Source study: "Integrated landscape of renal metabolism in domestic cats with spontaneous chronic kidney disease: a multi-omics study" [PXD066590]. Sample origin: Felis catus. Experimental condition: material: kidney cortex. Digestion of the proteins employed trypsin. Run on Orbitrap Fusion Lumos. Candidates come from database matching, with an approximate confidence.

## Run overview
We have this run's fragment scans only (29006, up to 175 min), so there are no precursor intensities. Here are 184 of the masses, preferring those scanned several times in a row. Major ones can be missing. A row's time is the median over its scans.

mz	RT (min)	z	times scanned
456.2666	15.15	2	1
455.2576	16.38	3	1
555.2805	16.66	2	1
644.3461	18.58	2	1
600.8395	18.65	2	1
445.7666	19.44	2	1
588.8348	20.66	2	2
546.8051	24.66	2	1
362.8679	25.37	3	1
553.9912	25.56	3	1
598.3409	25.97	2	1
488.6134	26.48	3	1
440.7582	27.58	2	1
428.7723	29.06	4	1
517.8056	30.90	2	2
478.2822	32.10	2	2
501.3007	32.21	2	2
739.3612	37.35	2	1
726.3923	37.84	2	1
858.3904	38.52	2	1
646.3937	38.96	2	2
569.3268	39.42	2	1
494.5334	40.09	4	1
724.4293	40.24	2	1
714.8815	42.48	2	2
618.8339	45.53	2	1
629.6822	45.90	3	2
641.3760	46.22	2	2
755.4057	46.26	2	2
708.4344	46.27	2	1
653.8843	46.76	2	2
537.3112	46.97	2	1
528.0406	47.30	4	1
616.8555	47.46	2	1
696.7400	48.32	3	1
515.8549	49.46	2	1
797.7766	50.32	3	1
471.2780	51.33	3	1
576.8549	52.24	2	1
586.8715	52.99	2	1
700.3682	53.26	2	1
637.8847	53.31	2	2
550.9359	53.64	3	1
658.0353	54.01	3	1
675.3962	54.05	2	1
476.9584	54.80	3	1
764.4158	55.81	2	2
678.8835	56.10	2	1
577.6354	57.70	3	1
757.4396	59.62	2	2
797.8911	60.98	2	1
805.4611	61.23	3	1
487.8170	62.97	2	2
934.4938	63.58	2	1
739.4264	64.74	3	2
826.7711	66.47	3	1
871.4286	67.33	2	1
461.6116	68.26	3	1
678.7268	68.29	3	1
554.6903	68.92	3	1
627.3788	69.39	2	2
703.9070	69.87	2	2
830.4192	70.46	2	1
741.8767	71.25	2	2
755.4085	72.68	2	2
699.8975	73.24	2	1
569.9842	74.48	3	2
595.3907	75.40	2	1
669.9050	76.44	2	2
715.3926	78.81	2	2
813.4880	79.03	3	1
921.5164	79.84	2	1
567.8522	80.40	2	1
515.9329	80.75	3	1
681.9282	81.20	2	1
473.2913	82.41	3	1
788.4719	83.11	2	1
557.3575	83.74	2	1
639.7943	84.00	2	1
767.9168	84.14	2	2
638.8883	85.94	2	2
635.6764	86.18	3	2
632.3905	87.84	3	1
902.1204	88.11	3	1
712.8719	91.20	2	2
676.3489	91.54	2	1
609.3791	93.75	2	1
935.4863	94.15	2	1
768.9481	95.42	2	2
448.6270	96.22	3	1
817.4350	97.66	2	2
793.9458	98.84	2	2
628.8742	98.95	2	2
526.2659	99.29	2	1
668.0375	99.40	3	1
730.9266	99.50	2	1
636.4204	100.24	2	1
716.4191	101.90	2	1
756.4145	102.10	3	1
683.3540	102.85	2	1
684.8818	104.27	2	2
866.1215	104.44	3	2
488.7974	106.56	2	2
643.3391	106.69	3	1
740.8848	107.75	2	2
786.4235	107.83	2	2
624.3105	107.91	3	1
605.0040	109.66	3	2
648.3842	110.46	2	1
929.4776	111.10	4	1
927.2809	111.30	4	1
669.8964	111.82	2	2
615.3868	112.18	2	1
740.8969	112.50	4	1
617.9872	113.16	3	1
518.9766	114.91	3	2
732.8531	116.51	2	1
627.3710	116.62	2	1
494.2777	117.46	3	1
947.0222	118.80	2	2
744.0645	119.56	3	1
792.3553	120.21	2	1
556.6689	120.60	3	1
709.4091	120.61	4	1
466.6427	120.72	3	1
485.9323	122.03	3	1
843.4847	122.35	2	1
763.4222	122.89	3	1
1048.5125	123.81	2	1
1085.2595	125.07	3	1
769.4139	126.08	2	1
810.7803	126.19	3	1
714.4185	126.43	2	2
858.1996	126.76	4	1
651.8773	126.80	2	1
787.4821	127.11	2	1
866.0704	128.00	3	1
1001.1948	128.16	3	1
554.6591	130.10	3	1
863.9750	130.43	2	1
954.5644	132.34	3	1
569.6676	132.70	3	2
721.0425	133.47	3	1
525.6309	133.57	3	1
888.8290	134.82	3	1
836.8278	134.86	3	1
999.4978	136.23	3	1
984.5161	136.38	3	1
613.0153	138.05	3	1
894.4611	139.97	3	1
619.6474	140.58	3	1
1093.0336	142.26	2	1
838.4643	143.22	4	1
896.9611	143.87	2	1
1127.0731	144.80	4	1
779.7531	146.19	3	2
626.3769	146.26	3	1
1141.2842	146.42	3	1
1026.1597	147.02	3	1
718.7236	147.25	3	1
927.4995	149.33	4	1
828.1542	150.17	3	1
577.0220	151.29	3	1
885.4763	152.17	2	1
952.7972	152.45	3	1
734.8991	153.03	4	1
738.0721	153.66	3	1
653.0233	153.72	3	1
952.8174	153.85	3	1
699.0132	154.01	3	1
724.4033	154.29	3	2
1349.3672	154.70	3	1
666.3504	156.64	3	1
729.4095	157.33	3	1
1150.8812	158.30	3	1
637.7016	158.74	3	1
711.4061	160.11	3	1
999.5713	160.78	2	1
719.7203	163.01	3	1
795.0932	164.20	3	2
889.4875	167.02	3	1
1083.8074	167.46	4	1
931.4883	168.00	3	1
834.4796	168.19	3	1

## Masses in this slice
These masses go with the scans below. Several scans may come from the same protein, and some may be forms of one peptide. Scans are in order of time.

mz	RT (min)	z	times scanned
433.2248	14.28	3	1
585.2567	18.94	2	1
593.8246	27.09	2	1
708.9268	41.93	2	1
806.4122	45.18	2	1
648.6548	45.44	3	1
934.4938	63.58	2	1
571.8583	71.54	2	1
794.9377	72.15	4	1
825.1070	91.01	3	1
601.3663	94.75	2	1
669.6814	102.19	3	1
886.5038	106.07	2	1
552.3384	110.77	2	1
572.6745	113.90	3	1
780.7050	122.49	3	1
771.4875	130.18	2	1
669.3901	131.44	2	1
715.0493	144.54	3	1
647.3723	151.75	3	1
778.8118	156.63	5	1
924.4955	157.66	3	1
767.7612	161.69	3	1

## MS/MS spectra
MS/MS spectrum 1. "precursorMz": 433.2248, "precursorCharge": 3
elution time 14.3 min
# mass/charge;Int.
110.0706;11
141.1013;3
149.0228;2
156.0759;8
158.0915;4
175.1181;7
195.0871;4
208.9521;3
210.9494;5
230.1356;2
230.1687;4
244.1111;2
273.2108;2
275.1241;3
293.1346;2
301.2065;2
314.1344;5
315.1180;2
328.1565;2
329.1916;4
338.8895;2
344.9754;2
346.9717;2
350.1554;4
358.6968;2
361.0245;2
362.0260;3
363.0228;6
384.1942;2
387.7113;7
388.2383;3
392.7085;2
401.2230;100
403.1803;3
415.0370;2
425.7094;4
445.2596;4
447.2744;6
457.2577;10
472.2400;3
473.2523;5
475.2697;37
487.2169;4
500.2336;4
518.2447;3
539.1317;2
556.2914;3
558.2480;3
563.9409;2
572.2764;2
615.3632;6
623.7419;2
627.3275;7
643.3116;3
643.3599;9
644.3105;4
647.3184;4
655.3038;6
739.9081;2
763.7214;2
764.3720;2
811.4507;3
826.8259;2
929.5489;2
Likeliest peptide: (tmt)-ASSPAPAHGHH
Match probability: 99%
Assigned peaks: 475.2697 [b3]; 110.0706 [Imm-H]; 457.2577 [b3-H2O]; 643.3599 [b5]; 156.0759 [y1]; 615.3632 [a5]; 447.2744 [a3]; 655.3038 [y6]; 350.1554 [y3]; 500.2336 [int PAHGH]; 230.1687 [whole tag]; 487.2169 [y4]; 388.2383 [b2]; 275.1241 [y2-H2O]; 403.1803 [int AHGH]; 558.2480 [y5]; 811.4507 [b7]; 301.2065 [b1]; 244.1111 [y4++]; 273.2108 [a1]; 328.1565 [y6++]; 293.1346 [y2]

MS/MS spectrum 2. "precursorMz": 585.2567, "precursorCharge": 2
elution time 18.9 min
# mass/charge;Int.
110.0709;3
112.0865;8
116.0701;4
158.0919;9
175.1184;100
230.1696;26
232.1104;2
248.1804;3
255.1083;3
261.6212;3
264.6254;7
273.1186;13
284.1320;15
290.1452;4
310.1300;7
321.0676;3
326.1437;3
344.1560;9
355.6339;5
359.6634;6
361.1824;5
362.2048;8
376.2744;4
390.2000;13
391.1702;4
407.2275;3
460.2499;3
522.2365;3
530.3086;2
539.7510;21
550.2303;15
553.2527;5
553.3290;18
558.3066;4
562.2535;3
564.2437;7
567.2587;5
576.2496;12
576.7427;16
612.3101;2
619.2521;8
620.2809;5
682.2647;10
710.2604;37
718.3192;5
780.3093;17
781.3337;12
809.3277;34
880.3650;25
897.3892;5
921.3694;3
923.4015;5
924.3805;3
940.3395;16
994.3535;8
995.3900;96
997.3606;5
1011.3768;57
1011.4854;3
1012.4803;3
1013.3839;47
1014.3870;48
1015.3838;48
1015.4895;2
Likeliest peptide: (tmt)-C(cam)C(cam)C(cam)VADR
Match probability: 99%
Assigned peaks: 175.1184 [y1]; 995.3900 [b6]; 710.2604 [b3]; 809.3277 [b4]; 230.1696 [whole tag]; 880.3650 [b5]; 780.3093 [y6]; 576.7427 [precursor-NH3++]; 550.2303 [b2]; 390.2000 [b1]; 273.1186 [y2-NH3]; 781.3337 [a4]; 576.2496 [precursor-H2O++]; 682.2647 [a3]; 344.1560 [y3-NH3]; 158.0919 [y1-NH3]; 112.0865 [Imm-R-NH3]; 362.2048 [a1]; 620.2809 [y5]; 361.1824 [y3]; 290.1452 [y2]; 460.2499 [y4]; 321.0676 [int C(cam)C(cam)]; 522.2365 [a2]

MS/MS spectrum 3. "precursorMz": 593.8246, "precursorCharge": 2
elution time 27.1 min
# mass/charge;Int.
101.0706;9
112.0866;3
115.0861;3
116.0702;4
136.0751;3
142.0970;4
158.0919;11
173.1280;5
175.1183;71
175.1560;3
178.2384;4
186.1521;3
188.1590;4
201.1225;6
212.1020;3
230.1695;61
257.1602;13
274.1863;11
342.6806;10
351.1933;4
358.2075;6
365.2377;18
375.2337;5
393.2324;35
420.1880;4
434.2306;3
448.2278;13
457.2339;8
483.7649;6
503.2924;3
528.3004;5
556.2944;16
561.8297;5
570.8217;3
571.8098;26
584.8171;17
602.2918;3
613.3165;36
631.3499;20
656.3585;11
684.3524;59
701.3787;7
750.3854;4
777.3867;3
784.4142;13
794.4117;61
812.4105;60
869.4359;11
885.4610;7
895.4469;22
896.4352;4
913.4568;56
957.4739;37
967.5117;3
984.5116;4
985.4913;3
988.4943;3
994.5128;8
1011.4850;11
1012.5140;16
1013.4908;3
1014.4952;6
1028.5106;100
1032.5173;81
Likeliest peptide: (tmt)-YYGAQTVR
Match probability: 99%
Assigned peaks: 175.1183 [y1]; 794.4117 [y7]; 230.1695 [whole tag]; 812.4105 [b5]; 684.3524 [b4]; 913.4568 [b6]; 613.3165 [b3]; 393.2324 [b1]; 895.4469 [b6-H2O]; 631.3499 [y6]; 365.2377 [a1]; 584.8171 [precursor-H2O++]; 556.2944 [b2]; 257.1602 [y2-NH3]; 784.4142 [a5]; 158.0919 [y1-NH3]; 274.1863 [y2]; 656.3585 [a4]; 101.0706 [Imm-Q]; 994.5128 [b7-H2O]; 885.4610 [a6]; 358.2075 [y3-NH3]; 201.1225 [int TV]; 173.1280 [int TV-CO]; 375.2337 [y3]; 528.3004 [a2]; 420.1880 [int YGAQ]; 896.4352 [b6-NH3]; 777.3867 [y7-NH3]; 503.2924 [y4]; 112.0866 [Imm-R-NH3]; 136.0751 [Imm-Y]

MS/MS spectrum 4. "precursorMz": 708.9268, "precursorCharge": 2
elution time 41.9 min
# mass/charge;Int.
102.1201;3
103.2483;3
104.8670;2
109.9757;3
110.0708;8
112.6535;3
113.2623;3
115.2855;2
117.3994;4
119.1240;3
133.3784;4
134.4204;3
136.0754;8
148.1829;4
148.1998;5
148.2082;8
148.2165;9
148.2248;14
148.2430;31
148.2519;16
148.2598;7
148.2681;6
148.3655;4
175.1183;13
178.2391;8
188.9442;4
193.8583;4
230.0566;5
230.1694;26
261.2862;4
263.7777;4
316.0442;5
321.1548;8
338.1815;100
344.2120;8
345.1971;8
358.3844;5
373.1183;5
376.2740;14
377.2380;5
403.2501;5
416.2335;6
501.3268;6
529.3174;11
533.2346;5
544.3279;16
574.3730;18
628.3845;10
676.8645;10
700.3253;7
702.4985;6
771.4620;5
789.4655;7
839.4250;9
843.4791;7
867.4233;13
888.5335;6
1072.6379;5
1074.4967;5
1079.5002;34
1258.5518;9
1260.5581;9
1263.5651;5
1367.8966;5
Likeliest peptide: none found

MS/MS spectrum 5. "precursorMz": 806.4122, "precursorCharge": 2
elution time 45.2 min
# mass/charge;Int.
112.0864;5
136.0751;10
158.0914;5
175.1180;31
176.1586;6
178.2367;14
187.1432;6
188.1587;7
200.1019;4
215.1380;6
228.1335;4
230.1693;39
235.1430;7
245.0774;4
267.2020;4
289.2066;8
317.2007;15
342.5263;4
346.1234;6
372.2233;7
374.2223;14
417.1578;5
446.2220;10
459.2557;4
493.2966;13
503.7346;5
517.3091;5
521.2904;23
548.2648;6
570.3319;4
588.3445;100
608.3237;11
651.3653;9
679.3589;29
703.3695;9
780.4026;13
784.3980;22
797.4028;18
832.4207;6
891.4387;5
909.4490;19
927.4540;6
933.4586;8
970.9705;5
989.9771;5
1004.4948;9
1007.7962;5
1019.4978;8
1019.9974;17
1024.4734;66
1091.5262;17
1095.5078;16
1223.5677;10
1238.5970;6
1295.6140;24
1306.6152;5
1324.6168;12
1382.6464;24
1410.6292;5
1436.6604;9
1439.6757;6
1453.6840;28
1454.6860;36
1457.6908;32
Likeliest peptide: (tmt)-SGFSATEDAQTLR
Match probability: 99%
Assigned peaks: 588.3445 [y5]; 1024.4734 [b8]; 230.1693 [whole tag]; 175.1180 [y1]; 679.3589 [b5]; 1295.6140 [y12]; 521.2904 [b3]; 909.4490 [b7]; 797.4028 [precursor-H2O++]; 1091.5262 [y10]; 1095.5078 [b9]; 317.2007 [b1]; 374.2223 [b2]; 780.4026 [b6]; 493.2966 [a3]; 1324.6168 [b11]; 608.3237 [b4]; 1223.5677 [b10]; 703.3695 [y6]; 651.3653 [a5]; 1004.4948 [y9]; 933.4586 [y8]; 289.2066 [a1]; 372.2233 [y3-NH3]; 215.1380 [int TL]; 346.1234 [int TED]; 1238.5970 [y11]; 187.1432 [int TL-CO]; 1306.6152 [b11-H2O]; 517.3091 [y4]; 112.0864 [Imm-R-NH3]; 417.1578 [int ATED]; 158.0914 [y1-NH3]; 891.4387 [b7-H2O]; 200.1019 [int AQ]; 570.3319 [y5-H2O]; 245.0774 [int ED]

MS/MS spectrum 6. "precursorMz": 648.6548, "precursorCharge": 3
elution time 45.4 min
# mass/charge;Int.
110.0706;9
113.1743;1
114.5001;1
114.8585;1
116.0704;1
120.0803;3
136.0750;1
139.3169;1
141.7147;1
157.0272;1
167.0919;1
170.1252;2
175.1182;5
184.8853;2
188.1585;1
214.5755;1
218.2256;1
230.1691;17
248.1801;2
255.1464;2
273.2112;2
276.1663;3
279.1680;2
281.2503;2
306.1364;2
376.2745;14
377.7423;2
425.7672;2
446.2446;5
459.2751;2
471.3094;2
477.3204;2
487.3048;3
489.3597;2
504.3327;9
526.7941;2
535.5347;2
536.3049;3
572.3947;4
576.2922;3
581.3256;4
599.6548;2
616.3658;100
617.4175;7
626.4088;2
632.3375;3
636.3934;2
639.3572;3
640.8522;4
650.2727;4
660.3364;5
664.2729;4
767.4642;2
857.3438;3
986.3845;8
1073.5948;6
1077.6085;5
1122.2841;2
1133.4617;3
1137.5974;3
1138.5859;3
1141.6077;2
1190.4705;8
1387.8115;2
Likeliest peptide: (tmt)-C(cam)YSC(cam)GEFGHIQK(tmt)
Match probability: 99%
Assigned peaks: 230.1691 [whole tag]; 376.2745 [y1]; 110.0706 [Imm-H]; 504.3327 [y2]; 986.3845 [b6]; 1190.4705 [b8]; 617.4175 [y3]; 664.2729 [b9++]; 487.3048 [y2-NH3]; 1133.4617 [b7]; 857.3438 [b5]; 120.0803 [Imm-F]; 377.7423 [y4++]; 136.0750 [Imm-Y]

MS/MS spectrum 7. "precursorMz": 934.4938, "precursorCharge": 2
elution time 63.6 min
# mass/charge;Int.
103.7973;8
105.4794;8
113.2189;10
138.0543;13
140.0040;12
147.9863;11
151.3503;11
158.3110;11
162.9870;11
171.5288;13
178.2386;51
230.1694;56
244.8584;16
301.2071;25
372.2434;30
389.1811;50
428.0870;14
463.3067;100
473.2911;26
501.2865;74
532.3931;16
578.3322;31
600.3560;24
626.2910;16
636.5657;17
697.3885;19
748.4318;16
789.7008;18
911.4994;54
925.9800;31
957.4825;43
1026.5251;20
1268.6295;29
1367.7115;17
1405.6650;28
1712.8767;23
Likeliest peptide: (tmt)-AAEVNQDYGLDSK(tmt)
Match probability: 99%
Assigned peaks: 463.3067 [y2]; 501.2865 [b3]; 230.1694 [whole tag]; 911.4994 [y6]; 957.4825 [b7]; 578.3322 [y3]; 925.9800 [precursor-NH3++]; 372.2434 [b2]; 1268.6295 [y9]; 1405.6650 [b11]; 473.2911 [a3]; 301.2071 [b1]; 600.3560 [b4]; 1026.5251 [y7]; 1367.7115 [y10]; 748.4318 [y5]

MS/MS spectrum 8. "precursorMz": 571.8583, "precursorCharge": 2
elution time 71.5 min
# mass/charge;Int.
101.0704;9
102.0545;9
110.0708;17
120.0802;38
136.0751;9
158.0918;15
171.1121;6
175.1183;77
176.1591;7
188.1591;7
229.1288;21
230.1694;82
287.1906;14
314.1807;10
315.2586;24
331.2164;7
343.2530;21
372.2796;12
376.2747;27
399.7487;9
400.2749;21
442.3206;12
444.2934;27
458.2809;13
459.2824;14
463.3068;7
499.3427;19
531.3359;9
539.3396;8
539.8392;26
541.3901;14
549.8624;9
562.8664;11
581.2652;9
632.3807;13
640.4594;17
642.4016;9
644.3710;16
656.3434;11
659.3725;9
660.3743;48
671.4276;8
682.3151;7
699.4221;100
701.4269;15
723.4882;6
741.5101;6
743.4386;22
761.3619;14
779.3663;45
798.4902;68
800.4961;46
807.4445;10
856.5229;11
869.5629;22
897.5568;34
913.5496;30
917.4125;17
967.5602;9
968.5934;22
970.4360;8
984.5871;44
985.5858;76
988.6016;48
Likeliest peptide: (tmt)-GLVAEVVAR
Match probability: 99%
Assigned peaks: 699.4221 [b5]; 230.1694 [whole tag]; 175.1183 [y1]; 798.4902 [b6]; 897.5568 [b7]; 444.2934 [y4]; 743.4386 [y7]; 968.5934 [b8]; 869.5629 [a7]; 400.2749 [b2]; 229.1288 [y2-NH3]; 499.3427 [b3]; 644.3710 [y6]; 158.0918 [y1-NH3]; 287.1906 [b1]; 372.2796 [a2]; 856.5229 [y8]; 102.0545 [Imm-E]; 671.4276 [a5]

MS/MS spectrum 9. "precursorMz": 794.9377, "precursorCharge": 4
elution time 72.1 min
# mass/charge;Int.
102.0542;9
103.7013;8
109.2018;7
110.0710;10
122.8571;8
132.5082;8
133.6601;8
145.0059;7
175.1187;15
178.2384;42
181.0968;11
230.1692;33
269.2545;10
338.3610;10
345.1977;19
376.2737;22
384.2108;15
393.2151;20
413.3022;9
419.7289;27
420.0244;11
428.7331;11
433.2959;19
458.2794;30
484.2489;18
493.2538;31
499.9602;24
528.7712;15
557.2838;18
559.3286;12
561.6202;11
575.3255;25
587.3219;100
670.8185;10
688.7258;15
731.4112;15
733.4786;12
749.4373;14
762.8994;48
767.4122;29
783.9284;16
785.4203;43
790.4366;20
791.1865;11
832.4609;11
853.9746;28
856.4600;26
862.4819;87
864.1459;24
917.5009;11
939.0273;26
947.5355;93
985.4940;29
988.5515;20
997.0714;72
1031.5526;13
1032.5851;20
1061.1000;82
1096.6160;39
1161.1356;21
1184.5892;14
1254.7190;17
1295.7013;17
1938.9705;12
Likeliest peptide: (tmt)-DLEPTAEAGAVGLPESRPETAQPVK(tmt)R
Match probability: 99%
Assigned peaks: 587.3219 [b3]; 947.5355 [y15++]; 862.4819 [y13++]; 1061.1000 [y18++]; 997.0714 [y16++]; 785.4203 [b5]; 1096.6160 [y19++]; 230.1692 [whole tag]; 458.2794 [b2]; 767.4122 [b5-H2O]; 985.4940 [b7]; 853.9746 [y13-NH3++]; 856.4600 [b6]; 939.0273 [y15-NH3++]; 575.3255 [y13+++]; 499.9602 [y11+++]; 864.1459 [y23+++]; 1161.1356 [y20++]; 988.5515 [y16-NH3++]; 790.4366 [precursor-H2O++++]; 1032.5851 [y17++]; 345.1977 [b1]; 484.2489 [int RPET]; 1295.7013 [y23++]; 1254.7190 [y9]; 731.4112 [y19+++]; 688.7258 [y17+++]; 175.1187 [y1]; 1184.5892 [b10]; 749.4373 [y11++]; 559.3286 [a3]; 102.0542 [Imm-E]

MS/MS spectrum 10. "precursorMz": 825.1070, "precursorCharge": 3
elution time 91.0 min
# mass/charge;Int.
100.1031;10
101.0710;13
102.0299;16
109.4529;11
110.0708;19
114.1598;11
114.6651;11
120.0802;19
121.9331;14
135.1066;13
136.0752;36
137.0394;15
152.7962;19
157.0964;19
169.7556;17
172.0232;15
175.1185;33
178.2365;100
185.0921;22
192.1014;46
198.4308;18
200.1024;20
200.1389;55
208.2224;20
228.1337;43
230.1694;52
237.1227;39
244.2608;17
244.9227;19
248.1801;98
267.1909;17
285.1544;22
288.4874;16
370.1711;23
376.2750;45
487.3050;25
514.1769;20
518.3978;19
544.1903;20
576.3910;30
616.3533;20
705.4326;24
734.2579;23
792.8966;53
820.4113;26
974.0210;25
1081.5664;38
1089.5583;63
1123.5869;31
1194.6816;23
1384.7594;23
Likeliest peptide: NLGLELEK(tmt)EEPGDDETVK(tmt)
Match probability: 90%
Assigned peaks: 1089.5583 [y8]; 200.1389 [a2]; 230.1694 [whole tag]; 376.2750 [y1]; 228.1337 [b2]; 1123.5869 [y16++]; 576.3910 [y3]; 974.0210 [y13++]; 705.4326 [y4]; 1384.7594 [b10]; 285.1544 [b3]; 616.3533 [int EK(tmt)E]; 514.1769 [int PGDDE]

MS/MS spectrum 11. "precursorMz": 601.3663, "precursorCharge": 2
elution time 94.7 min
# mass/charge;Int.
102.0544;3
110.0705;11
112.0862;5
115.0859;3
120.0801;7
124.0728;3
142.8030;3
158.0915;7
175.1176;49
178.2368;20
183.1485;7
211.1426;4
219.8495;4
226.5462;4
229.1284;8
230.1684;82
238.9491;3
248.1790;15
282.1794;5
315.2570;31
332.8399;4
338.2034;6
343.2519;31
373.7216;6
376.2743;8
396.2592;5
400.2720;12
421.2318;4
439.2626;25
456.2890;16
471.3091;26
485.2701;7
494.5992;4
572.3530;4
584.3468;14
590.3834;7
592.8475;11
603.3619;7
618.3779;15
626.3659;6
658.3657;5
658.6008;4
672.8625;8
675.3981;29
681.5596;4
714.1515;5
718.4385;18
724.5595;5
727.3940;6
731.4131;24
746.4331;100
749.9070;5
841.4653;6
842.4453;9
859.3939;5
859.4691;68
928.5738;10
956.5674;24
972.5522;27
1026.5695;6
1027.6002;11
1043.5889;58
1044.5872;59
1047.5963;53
Likeliest peptide: (tmt)-IQFGAPLAR
Match probability: 99%
Assigned peaks: 746.4331 [b5]; 230.1684 [whole tag]; 859.4691 [y8]; 175.1176 [y1]; 315.2570 [a1]; 343.2519 [b1]; 675.3981 [b4]; 471.3091 [b2]; 439.2626 [y4-NH3]; 731.4131 [y7]; 956.5674 [b7]; 718.4385 [a5]; 456.2890 [y4]; 618.3779 [b3]; 584.3468 [y6]; 592.8475 [precursor-NH3++]; 1027.6002 [b8]; 928.5738 [a7]; 842.4453 [y8-NH3]; 229.1284 [y2-NH3]; 120.0801 [Imm-F]; 183.1485 [int PL-CO]; 158.0915 [y1-NH3]; 590.3834 [a3]; 658.3657 [b4-NH3]; 282.1794 [int APL]; 112.0862 [Imm-R-NH3]; 211.1426 [int PL]

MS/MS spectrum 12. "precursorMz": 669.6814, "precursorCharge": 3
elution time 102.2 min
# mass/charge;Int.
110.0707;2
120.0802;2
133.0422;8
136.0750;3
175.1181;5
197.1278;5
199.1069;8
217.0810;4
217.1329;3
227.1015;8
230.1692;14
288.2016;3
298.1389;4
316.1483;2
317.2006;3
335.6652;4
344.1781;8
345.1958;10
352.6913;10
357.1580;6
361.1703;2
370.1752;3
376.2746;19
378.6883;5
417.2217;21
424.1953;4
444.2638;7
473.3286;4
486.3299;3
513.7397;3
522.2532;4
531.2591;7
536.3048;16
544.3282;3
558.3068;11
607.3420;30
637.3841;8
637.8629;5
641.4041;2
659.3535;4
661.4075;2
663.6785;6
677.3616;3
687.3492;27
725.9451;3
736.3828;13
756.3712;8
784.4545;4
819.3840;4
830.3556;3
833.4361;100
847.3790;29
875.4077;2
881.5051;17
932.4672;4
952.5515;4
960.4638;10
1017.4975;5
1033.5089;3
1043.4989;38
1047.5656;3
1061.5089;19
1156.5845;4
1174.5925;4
Likeliest peptide: (tmt)-DVNEC(cam)LTIPEAC(cam)K(tmt)
Match probability: 99%
Assigned peaks: 833.4361 [y5]; 1043.4989 [b7-H2O]; 607.3420 [y3]; 847.3790 [b5]; 687.3492 [b4]; 417.2217 [y5++]; 376.2746 [y1]; 1061.5089 [b7]; 536.3048 [y2]; 230.1692 [whole tag]; 736.3828 [y4]; 558.3068 [b3]; 960.4638 [b6]; 345.1958 [b1]; 227.1015 [int PE]; 199.1069 [int PE-CO]; 133.0422 [Imm-C(cam)]; 444.2638 [b2]; 663.6785 [precursor-H2O+++]; 819.3840 [a5]; 1156.5845 [b8-H2O]; 932.4672 [a6]; 1174.5925 [b8]; 298.1389 [int PEA]; 659.3535 [a4]; 1033.5089 [a7]; 1047.5656 [y7]; 317.2006 [a1]; 830.3556 [b5-NH3]

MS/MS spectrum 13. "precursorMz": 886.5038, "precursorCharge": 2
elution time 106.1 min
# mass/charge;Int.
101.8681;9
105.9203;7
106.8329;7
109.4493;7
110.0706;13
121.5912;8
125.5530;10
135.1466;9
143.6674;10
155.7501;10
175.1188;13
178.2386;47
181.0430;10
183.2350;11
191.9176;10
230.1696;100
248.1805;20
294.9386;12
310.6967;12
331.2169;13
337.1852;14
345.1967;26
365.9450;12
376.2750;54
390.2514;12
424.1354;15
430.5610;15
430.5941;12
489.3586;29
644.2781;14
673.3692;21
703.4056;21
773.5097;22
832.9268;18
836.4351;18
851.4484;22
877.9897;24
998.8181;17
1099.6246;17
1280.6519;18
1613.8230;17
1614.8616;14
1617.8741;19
Likeliest peptide: (tmt)-DVQTYYGQVLK(tmt)
Match probability: 99%
Assigned peaks: 230.1696 [whole tag]; 376.2750 [y1]; 489.3586 [y2]; 345.1967 [b1]; 877.9897 [precursor-NH3++]; 773.5097 [y5]; 673.3692 [b4]; 836.4351 [b5]; 1099.6246 [y7]

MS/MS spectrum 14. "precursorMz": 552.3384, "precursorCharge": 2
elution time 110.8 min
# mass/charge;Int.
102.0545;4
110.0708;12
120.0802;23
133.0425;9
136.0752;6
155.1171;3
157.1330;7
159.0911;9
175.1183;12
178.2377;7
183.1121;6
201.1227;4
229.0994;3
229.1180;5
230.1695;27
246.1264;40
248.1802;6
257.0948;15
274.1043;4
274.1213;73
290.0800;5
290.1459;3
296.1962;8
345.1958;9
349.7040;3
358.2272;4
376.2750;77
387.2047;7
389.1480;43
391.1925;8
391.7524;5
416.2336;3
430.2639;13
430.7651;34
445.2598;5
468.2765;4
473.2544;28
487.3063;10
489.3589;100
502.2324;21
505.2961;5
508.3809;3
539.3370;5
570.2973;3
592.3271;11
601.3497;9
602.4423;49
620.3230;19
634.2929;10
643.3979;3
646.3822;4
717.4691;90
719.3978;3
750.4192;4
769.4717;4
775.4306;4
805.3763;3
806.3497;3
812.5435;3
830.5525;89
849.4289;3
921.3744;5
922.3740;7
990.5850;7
Likeliest peptide: (ac)-MLQSLIK(tmt)
Match probability: 90%
Assigned peaks: 489.3589 [y2]; 376.2750 [y1]; 602.4423 [y3]; 230.1695 [whole tag]; 502.2324 [b4]; 387.2047 [a3]

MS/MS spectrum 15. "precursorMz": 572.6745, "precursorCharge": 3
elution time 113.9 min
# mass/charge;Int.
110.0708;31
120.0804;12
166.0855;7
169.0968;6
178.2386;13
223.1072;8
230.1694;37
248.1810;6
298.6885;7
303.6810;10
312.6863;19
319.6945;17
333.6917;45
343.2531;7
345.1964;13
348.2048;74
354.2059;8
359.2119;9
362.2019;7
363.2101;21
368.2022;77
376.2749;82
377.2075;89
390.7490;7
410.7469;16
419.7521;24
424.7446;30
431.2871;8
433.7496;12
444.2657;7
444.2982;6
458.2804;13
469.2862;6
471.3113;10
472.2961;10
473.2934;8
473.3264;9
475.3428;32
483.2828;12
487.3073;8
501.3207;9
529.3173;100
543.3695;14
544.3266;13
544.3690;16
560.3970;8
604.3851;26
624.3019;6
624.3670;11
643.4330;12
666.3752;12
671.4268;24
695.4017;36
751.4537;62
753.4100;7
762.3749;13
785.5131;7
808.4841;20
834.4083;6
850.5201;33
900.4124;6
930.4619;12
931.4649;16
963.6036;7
Likeliest peptide: (tmt)-DIAHSIVFEVK(tmt)
Match probability: 99%
Assigned peaks: 529.3173 [b3]; 377.2075 [b5++]; 376.2749 [y1]; 368.2022 [b5-H2O++]; 751.4537 [y4]; 333.6917 [b4++]; 230.1694 [whole tag]; 850.5201 [y5]; 475.3428 [y2]; 110.0708 [Imm-H]; 424.7446 [b6-H2O++]; 604.3851 [y3]; 458.2804 [b2]; 345.1964 [b1]; 666.3752 [b4]; 433.7496 [b6++]; 483.2828 [b7++]; 120.0804 [Imm-F]; 501.3207 [a3]; 963.6036 [y6]; 753.4100 [b5]

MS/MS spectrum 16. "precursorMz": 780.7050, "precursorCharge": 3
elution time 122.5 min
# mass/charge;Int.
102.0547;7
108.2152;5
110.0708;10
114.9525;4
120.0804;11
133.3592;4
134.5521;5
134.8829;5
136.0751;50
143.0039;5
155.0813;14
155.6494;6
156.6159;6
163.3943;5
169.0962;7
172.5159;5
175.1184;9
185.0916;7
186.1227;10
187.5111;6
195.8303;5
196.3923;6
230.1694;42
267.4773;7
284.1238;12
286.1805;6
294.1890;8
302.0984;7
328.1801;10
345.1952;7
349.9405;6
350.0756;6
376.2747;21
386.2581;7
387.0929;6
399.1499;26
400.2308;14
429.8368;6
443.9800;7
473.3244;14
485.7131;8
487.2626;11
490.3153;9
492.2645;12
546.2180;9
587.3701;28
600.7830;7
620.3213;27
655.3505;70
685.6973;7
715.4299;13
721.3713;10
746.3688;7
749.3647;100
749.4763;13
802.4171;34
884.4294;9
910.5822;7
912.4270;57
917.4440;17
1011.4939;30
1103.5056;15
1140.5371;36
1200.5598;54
Likeliest peptide: (tmt)-DFQEYVEPGEDFPASPQR
Match probability: 99%
Assigned peaks: 749.3647 [b4]; 655.3505 [y6]; 912.4270 [b5]; 1200.5598 [y11]; 136.0751 [Imm-Y]; 230.1694 [whole tag]; 1140.5371 [b7]; 802.4171 [y7]; 1011.4939 [b6]; 620.3213 [b3]; 399.1499 [int PGED]; 917.4440 [y8]; 1103.5056 [y10]; 155.0813 [int PG]; 400.2308 [y3]; 284.1238 [int EPG]; 492.2645 [b2]; 120.0804 [Imm-F]; 487.2626 [y4]; 721.3713 [a4]; 328.1801 [y6++]; 546.2180 [int PGEDF]; 175.1184 [y1]; 884.4294 [a5]; 185.0916 [int SP]; 302.0984 [int GED]; 345.1952 [b1]; 600.7830 [y11++]; 169.0962 [int PA]; 102.0547 [Imm-E]

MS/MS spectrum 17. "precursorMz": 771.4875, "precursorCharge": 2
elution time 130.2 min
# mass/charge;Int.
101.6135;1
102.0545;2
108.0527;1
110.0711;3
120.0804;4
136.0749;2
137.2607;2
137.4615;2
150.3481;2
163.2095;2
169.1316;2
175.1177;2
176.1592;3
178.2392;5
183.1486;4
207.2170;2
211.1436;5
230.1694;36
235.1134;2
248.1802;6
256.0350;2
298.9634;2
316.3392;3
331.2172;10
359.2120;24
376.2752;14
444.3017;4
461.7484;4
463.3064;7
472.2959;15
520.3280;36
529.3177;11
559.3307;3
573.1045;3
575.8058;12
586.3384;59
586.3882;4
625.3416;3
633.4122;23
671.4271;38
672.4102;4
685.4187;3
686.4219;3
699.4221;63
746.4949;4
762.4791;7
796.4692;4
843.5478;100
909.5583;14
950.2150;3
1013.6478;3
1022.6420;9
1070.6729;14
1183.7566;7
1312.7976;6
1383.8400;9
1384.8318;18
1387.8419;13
Likeliest peptide: (tmt)-ELGGIPIIGSK(tmt)
Match probability: 99%
Assigned peaks: 843.5478 [y6]; 699.4221 [b5]; 586.3384 [b4]; 671.4271 [a5]; 520.3280 [y3]; 230.1694 [whole tag]; 359.2120 [b1]; 633.4122 [y4]; 472.2959 [b2]; 909.5583 [b7]; 1070.6729 [y9]; 376.2752 [y1]; 529.3177 [b3]; 331.2172 [a1]; 1022.6420 [b8]; 1183.7566 [y10]; 762.4791 [precursor-H2O++]; 463.3064 [y2]; 211.1436 [int IP]; 183.1486 [int IP-CO]; 796.4692 [b6]; 746.4949 [y5]; 444.3017 [a2]; 1013.6478 [y8]; 102.0545 [Imm-E]

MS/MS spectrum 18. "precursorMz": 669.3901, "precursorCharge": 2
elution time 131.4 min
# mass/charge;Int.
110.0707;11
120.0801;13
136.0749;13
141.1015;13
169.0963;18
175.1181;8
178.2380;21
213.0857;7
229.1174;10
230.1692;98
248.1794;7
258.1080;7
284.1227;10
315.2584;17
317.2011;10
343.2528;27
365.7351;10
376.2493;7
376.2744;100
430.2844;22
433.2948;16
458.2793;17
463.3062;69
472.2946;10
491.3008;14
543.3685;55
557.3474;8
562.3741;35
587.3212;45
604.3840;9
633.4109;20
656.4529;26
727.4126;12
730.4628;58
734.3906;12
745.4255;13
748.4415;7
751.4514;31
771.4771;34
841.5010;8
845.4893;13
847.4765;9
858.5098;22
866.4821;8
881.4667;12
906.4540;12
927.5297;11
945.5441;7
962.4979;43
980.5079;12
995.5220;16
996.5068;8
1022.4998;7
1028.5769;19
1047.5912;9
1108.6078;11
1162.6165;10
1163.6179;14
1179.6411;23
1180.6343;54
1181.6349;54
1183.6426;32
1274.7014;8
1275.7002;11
Likeliest peptide: (tmt)-LEDFLDK(tmt)
Match probability: 99%
Assigned peaks: 376.2744 [y1]; 230.1692 [whole tag]; 587.3212 [b3]; 962.4979 [b6]; 751.4514 [y4]; 343.2528 [b1]; 315.2584 [a1]; 995.5220 [y6]; 491.3008 [y2]; 120.0801 [Imm-F]; 734.3906 [b4]; 472.2946 [b2]; 604.3840 [y3]; 847.4765 [b5]; 866.4821 [y5]

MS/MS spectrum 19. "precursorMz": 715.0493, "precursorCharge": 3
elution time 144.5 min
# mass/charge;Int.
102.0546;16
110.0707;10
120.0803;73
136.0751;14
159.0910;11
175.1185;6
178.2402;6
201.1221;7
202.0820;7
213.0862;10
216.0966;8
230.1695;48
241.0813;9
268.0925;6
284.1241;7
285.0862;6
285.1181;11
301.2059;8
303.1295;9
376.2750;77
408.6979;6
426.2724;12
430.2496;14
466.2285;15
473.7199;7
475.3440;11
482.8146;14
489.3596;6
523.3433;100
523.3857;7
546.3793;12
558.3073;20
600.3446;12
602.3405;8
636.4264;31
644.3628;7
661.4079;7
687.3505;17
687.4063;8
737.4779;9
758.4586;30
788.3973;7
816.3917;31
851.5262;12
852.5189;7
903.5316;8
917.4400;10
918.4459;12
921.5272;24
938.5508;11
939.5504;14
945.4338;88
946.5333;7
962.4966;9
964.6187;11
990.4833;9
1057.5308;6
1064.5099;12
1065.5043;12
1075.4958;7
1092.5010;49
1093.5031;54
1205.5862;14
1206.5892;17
Likeliest peptide: (tmt)-AEQEEEFISNTLFK(tmt)
Match probability: 99%
Assigned peaks: 523.3433 [y2]; 945.4338 [b6]; 376.2750 [y1]; 120.0803 [Imm-F]; 1093.5031 [b7 isotope]; 1092.5010 [b7]; 230.1695 [whole tag]; 816.3917 [b5]; 636.4264 [y3]; 921.5272 [y6-NH3]; 558.3073 [b3]; 1206.5892 [b8 isotope]; 687.3505 [b4]; 102.0546 [Imm-E]; 1205.5862 [b8]; 430.2496 [b2]; 1065.5043 [a7 isotope]; 1064.5099 [a7]; 938.5508 [y6]; 285.1181 [int SNT-H2O]; 917.4400 [a6]; 737.4779 [y4]; 303.1295 [int SNT]; 301.2059 [b1]; 216.0966 [int NT]; 202.0820 [int SN]; 788.3973 [a5]; 201.1221 [int IS]

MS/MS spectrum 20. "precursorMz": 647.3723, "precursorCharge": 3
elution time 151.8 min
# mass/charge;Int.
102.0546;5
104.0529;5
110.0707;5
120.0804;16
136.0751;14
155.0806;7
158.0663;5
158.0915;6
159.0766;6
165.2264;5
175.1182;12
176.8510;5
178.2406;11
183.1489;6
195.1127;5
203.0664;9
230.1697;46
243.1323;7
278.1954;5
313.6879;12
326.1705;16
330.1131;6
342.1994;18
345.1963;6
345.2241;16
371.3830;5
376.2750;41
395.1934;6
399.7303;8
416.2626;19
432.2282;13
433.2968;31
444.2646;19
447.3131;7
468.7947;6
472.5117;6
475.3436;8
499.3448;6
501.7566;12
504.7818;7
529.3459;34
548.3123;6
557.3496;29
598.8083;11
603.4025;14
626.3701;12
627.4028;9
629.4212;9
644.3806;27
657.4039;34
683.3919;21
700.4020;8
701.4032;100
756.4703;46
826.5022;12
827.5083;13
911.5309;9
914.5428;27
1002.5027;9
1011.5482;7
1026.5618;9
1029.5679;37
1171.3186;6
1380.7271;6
Likeliest peptide: (tmt)-DVLSGPLDSAVQLAGLR
Match probability: 99%
Assigned peaks: 701.4032 [b5]; 230.1697 [whole tag]; 756.4703 [y7]; 1029.5679 [y10]; 657.4039 [y6]; 529.3459 [y5]; 557.3496 [b3]; 914.5428 [y9]; 644.3806 [b4]; 683.3919 [b5-H2O]; 416.2626 [y4]; 444.2646 [b2]; 326.1705 [int PLD]; 345.2241 [y3]; 827.5083 [y8]; 626.3701 [b4-H2O]; 175.1182 [y1]; 203.0664 [int DS]; 911.5309 [b7]; 1026.5618 [b8]; 1011.5482 [y10-H2O]; 155.0806 [int GP]; 159.0766 [int SA]; 158.0915 [y1-NH3]; 345.1963 [b1]

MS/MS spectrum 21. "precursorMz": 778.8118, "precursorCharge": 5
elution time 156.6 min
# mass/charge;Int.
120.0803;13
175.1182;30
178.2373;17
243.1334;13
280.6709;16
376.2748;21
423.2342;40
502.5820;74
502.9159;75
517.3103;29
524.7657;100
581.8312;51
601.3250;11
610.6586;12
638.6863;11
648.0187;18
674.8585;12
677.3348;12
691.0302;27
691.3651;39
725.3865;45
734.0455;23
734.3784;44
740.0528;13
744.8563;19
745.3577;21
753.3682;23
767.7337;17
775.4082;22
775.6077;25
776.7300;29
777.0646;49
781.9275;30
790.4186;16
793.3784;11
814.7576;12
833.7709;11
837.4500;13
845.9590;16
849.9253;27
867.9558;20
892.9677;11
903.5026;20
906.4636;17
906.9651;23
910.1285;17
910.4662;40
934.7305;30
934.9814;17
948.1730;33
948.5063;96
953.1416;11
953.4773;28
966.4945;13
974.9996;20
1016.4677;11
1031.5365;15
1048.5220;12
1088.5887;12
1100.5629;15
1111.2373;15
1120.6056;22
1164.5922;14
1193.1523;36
Likeliest peptide: (tmt)-SSRPEFDWRDPLLLEEQLTADEILIRDTFR
Match probability: 90%
Assigned peaks: 524.7657 [b7++]; 948.5063 [y23+++ isotope]; 502.9159 [b10+++ isotope]; 502.5820 [b10+++]; 581.8312 [y9++]; 777.0646 [b17+++ isotope]; 725.3865 [y12++]; 734.3784 [b16+++ isotope]; 423.2342 [y3]; 910.4662 [b21+++ isotope]; 691.3651 [b15+++ isotope]; 1193.1523 [y20++]; 948.1730 [y23+++]; 175.1182 [y1]; 781.9275 [y13++]; 517.3103 [y8++]; 776.7300 [b17+++]; 953.4773 [b22+++ isotope]; 849.9253 [b12-NH3++]; 691.0302 [b15+++]; 775.6077 [precursor-NH3^5 isotope]; 753.3682 [b10++]; 906.9651 [b13-NH3++ isotope]; 734.0455 [b16+++]; 775.4082 [precursor-NH3^5]; 745.3577 [b10-NH3++ isotope]; 974.9996 [y16++]; 903.5026 [y7-NH3]; 744.8563 [b10-NH3++]; 648.0187 [b14+++]; 906.4636 [b13-NH3++]; 910.1285 [b21+++]; 845.9590 [y14++]; 790.4186 [y6-NH3]; 280.6709 [b3++]; 1031.5365 [y17++]; 1100.5629 [b16++]; 1164.5922 [b17++]; 120.0803 [Imm-F]; 243.1334 [int LE]; 966.4945 [y16-NH3++]; 837.4500 [y14-NH3++]; 677.3348 [y5-NH3]; 674.8585 [y11++]; 1048.5220 [b7]; 793.3784 [b11-NH3++]; 953.1416 [b22+++]

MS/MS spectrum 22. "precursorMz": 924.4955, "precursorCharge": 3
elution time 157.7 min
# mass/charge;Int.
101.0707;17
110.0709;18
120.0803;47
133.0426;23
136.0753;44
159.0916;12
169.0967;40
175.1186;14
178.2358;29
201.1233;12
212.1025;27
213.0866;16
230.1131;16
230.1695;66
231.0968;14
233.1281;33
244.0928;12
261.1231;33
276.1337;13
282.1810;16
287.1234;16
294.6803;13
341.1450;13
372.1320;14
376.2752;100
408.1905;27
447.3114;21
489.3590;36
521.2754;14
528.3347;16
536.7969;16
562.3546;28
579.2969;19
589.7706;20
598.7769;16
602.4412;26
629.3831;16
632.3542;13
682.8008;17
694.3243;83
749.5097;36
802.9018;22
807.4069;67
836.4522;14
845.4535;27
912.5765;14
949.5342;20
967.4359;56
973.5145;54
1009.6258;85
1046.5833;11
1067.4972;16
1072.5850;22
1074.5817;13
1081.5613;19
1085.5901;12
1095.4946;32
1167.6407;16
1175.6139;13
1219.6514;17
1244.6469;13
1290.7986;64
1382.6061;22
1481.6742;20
Likeliest peptide: (tmt)-AYDDLC(cam)QTEGVPALPYFLIK(tmt)
Match probability: 99%
Assigned peaks: 376.2752 [y1]; 1009.6258 [y6]; 694.3243 [b4]; 807.4069 [b5]; 230.1695 [whole tag]; 1290.7986 [y9]; 967.4359 [b6]; 120.0803 [Imm-F]; 136.0753 [Imm-Y]; 169.0967 [int PA]; 489.3590 [y2]; 749.5097 [y4]; 233.1281 [int PY-CO]; 261.1231 [int PY]; 1095.4946 [b7]; 212.1025 [int QT-H2O]; 408.1905 [int PYF]; 602.4412 [y3]; 133.0426 [Imm-C(cam)]; 1382.6061 [b10]; 1481.6742 [b11]; 579.2969 [b3]; 101.0707 [Imm-Q]; 230.1131 [int QT]; 213.0866 [int TE-H2O]; 282.1810 [int PAL]; 1067.4972 [a7]; 231.0968 [int TE]; 521.2754 [int LPYF]; 912.5765 [y5]

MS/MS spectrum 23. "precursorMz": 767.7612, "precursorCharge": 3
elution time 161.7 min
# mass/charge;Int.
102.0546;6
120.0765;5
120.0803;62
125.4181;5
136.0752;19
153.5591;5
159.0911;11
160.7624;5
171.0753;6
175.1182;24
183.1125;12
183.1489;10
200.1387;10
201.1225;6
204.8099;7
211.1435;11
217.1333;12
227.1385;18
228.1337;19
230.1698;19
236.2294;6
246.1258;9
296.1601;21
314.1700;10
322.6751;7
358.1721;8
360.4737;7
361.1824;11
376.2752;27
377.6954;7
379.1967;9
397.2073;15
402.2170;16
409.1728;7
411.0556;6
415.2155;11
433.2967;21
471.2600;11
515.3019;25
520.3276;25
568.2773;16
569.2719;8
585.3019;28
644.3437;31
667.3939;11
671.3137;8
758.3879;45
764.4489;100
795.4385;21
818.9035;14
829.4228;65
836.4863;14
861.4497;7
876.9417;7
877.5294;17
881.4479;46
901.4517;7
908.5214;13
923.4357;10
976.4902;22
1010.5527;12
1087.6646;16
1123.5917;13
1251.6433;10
Likeliest peptide: (ac)-ALSTSQPPYLNPIIPFSGK(tmt)
Match probability: 99%
Assigned peaks: 764.4489 [y5]; 120.0803 [Imm-F]; 585.3019 [int PPYLN]; 376.2752 [y1]; 520.3276 [y3]; 433.2967 [y2]; 296.1601 [b3-H2O]; 136.0752 [Imm-Y]; 230.1698 [whole tag]; 227.1385 [b2]; 877.5294 [y6]; 1087.6646 [y8]; 397.2073 [b4-H2O]; 836.4863 [y13++]; 471.2600 [int PPYL]; 667.3939 [y4]; 415.2155 [b4]; 314.1700 [b3]; 358.1721 [int PPY]

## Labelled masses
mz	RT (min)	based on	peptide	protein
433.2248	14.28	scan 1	(tmt)-ASSPAPAHGHH	ATP5MJ
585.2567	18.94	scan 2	(tmt)-C(cam)C(cam)C(cam)VADR	SDHA
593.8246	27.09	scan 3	(tmt)-YYGAQTVR	Fumarate hydratase, mitochondrial (A0ABI7WHS5)
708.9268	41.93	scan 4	unknown	-
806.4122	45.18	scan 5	(tmt)-SGFSATEDAQTLR	ANXA5
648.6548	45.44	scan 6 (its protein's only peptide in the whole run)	(tmt)-C(cam)YSC(cam)GEFGHIQK(tmt)	CNBP (rests on one peptide)
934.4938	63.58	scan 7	(tmt)-AAEVNQDYGLDSK(tmt)	Fumarate hydratase, mitochondrial (A0ABI7WHS5)
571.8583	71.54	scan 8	(tmt)-GLVAEVVAR	CDHR2
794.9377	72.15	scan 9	(tmt)-DLEPTAEAGAVGLPESRPETAQPVK(tmt)R	ASPSCR1
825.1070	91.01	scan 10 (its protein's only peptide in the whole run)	NLGLELEK(tmt)EEPGDDETVK(tmt)	SMIM24 (rests on one peptide)
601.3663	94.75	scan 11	(tmt)-IQFGAPLAR	GCDH
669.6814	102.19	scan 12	(tmt)-DVNEC(cam)LTIPEAC(cam)K(tmt)	EFEMP2
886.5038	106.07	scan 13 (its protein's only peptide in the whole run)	(tmt)-DVQTYYGQVLK(tmt)	AS3MT (rests on one peptide)
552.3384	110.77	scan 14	(ac)-MLQSLIK(tmt)	ATP5MJ
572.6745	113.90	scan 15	(tmt)-DIAHSIVFEVK(tmt)	CPT2
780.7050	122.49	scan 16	(tmt)-DFQEYVEPGEDFPASPQR	DYNC1LI1
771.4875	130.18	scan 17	(tmt)-ELGGIPIIGSK(tmt)	LYPLA2
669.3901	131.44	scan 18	(tmt)-LEDFLDK(tmt)	SLC6A18
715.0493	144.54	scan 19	(tmt)-AEQEEEFISNTLFK(tmt)	CCDC6
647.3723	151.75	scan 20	(tmt)-DVLSGPLDSAVQLAGLR	LYPLA2
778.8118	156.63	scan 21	(tmt)-SSRPEFDWRDPLLLEEQLTADEILIRDTFR	GCDH
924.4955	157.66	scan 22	(tmt)-AYDDLC(cam)QTEGVPALPYFLIK(tmt)	CPT2
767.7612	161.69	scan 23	(ac)-ALSTSQPPYLNPIIPFSGK(tmt)	Galectin (M3WB02)

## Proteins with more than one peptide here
- Scans 1 and 14: 2 peptides of ATP synthase membrane subunit 6.8PL (ATP5MJ, A0ABI7X8G5). These scans cover residues 21-27 and 70-80 of its 80 residues.
- Scans 3 and 7: 2 peptides of Fumarate hydratase, mitochondrial (FH, A0ABI7WHS5). These scans cover residues 89-96 and 125-137 of its 532 residues.
- Scans 11 and 21: 2 peptides of Glutaryl-CoA dehydrogenase, mitochondrial (GCDH, A0ABI8ART4). These scans cover residues 43-72 and 320-328 of its 438 residues.
- Scans 15 and 22: 2 peptides of Ubiquitin-like modifier-activating enzyme ATG7 (CPT2, A0ABI7XJM3). These scans cover residues 289-308 and 384-394 of its 809 residues.
- Scans 17 and 20: 2 peptides of Armadillo repeat-containing domain-containing protein (LYPLA2, A0ABI7XXY3). These scans cover residues 101-111 and 150-166 of its 350 residues.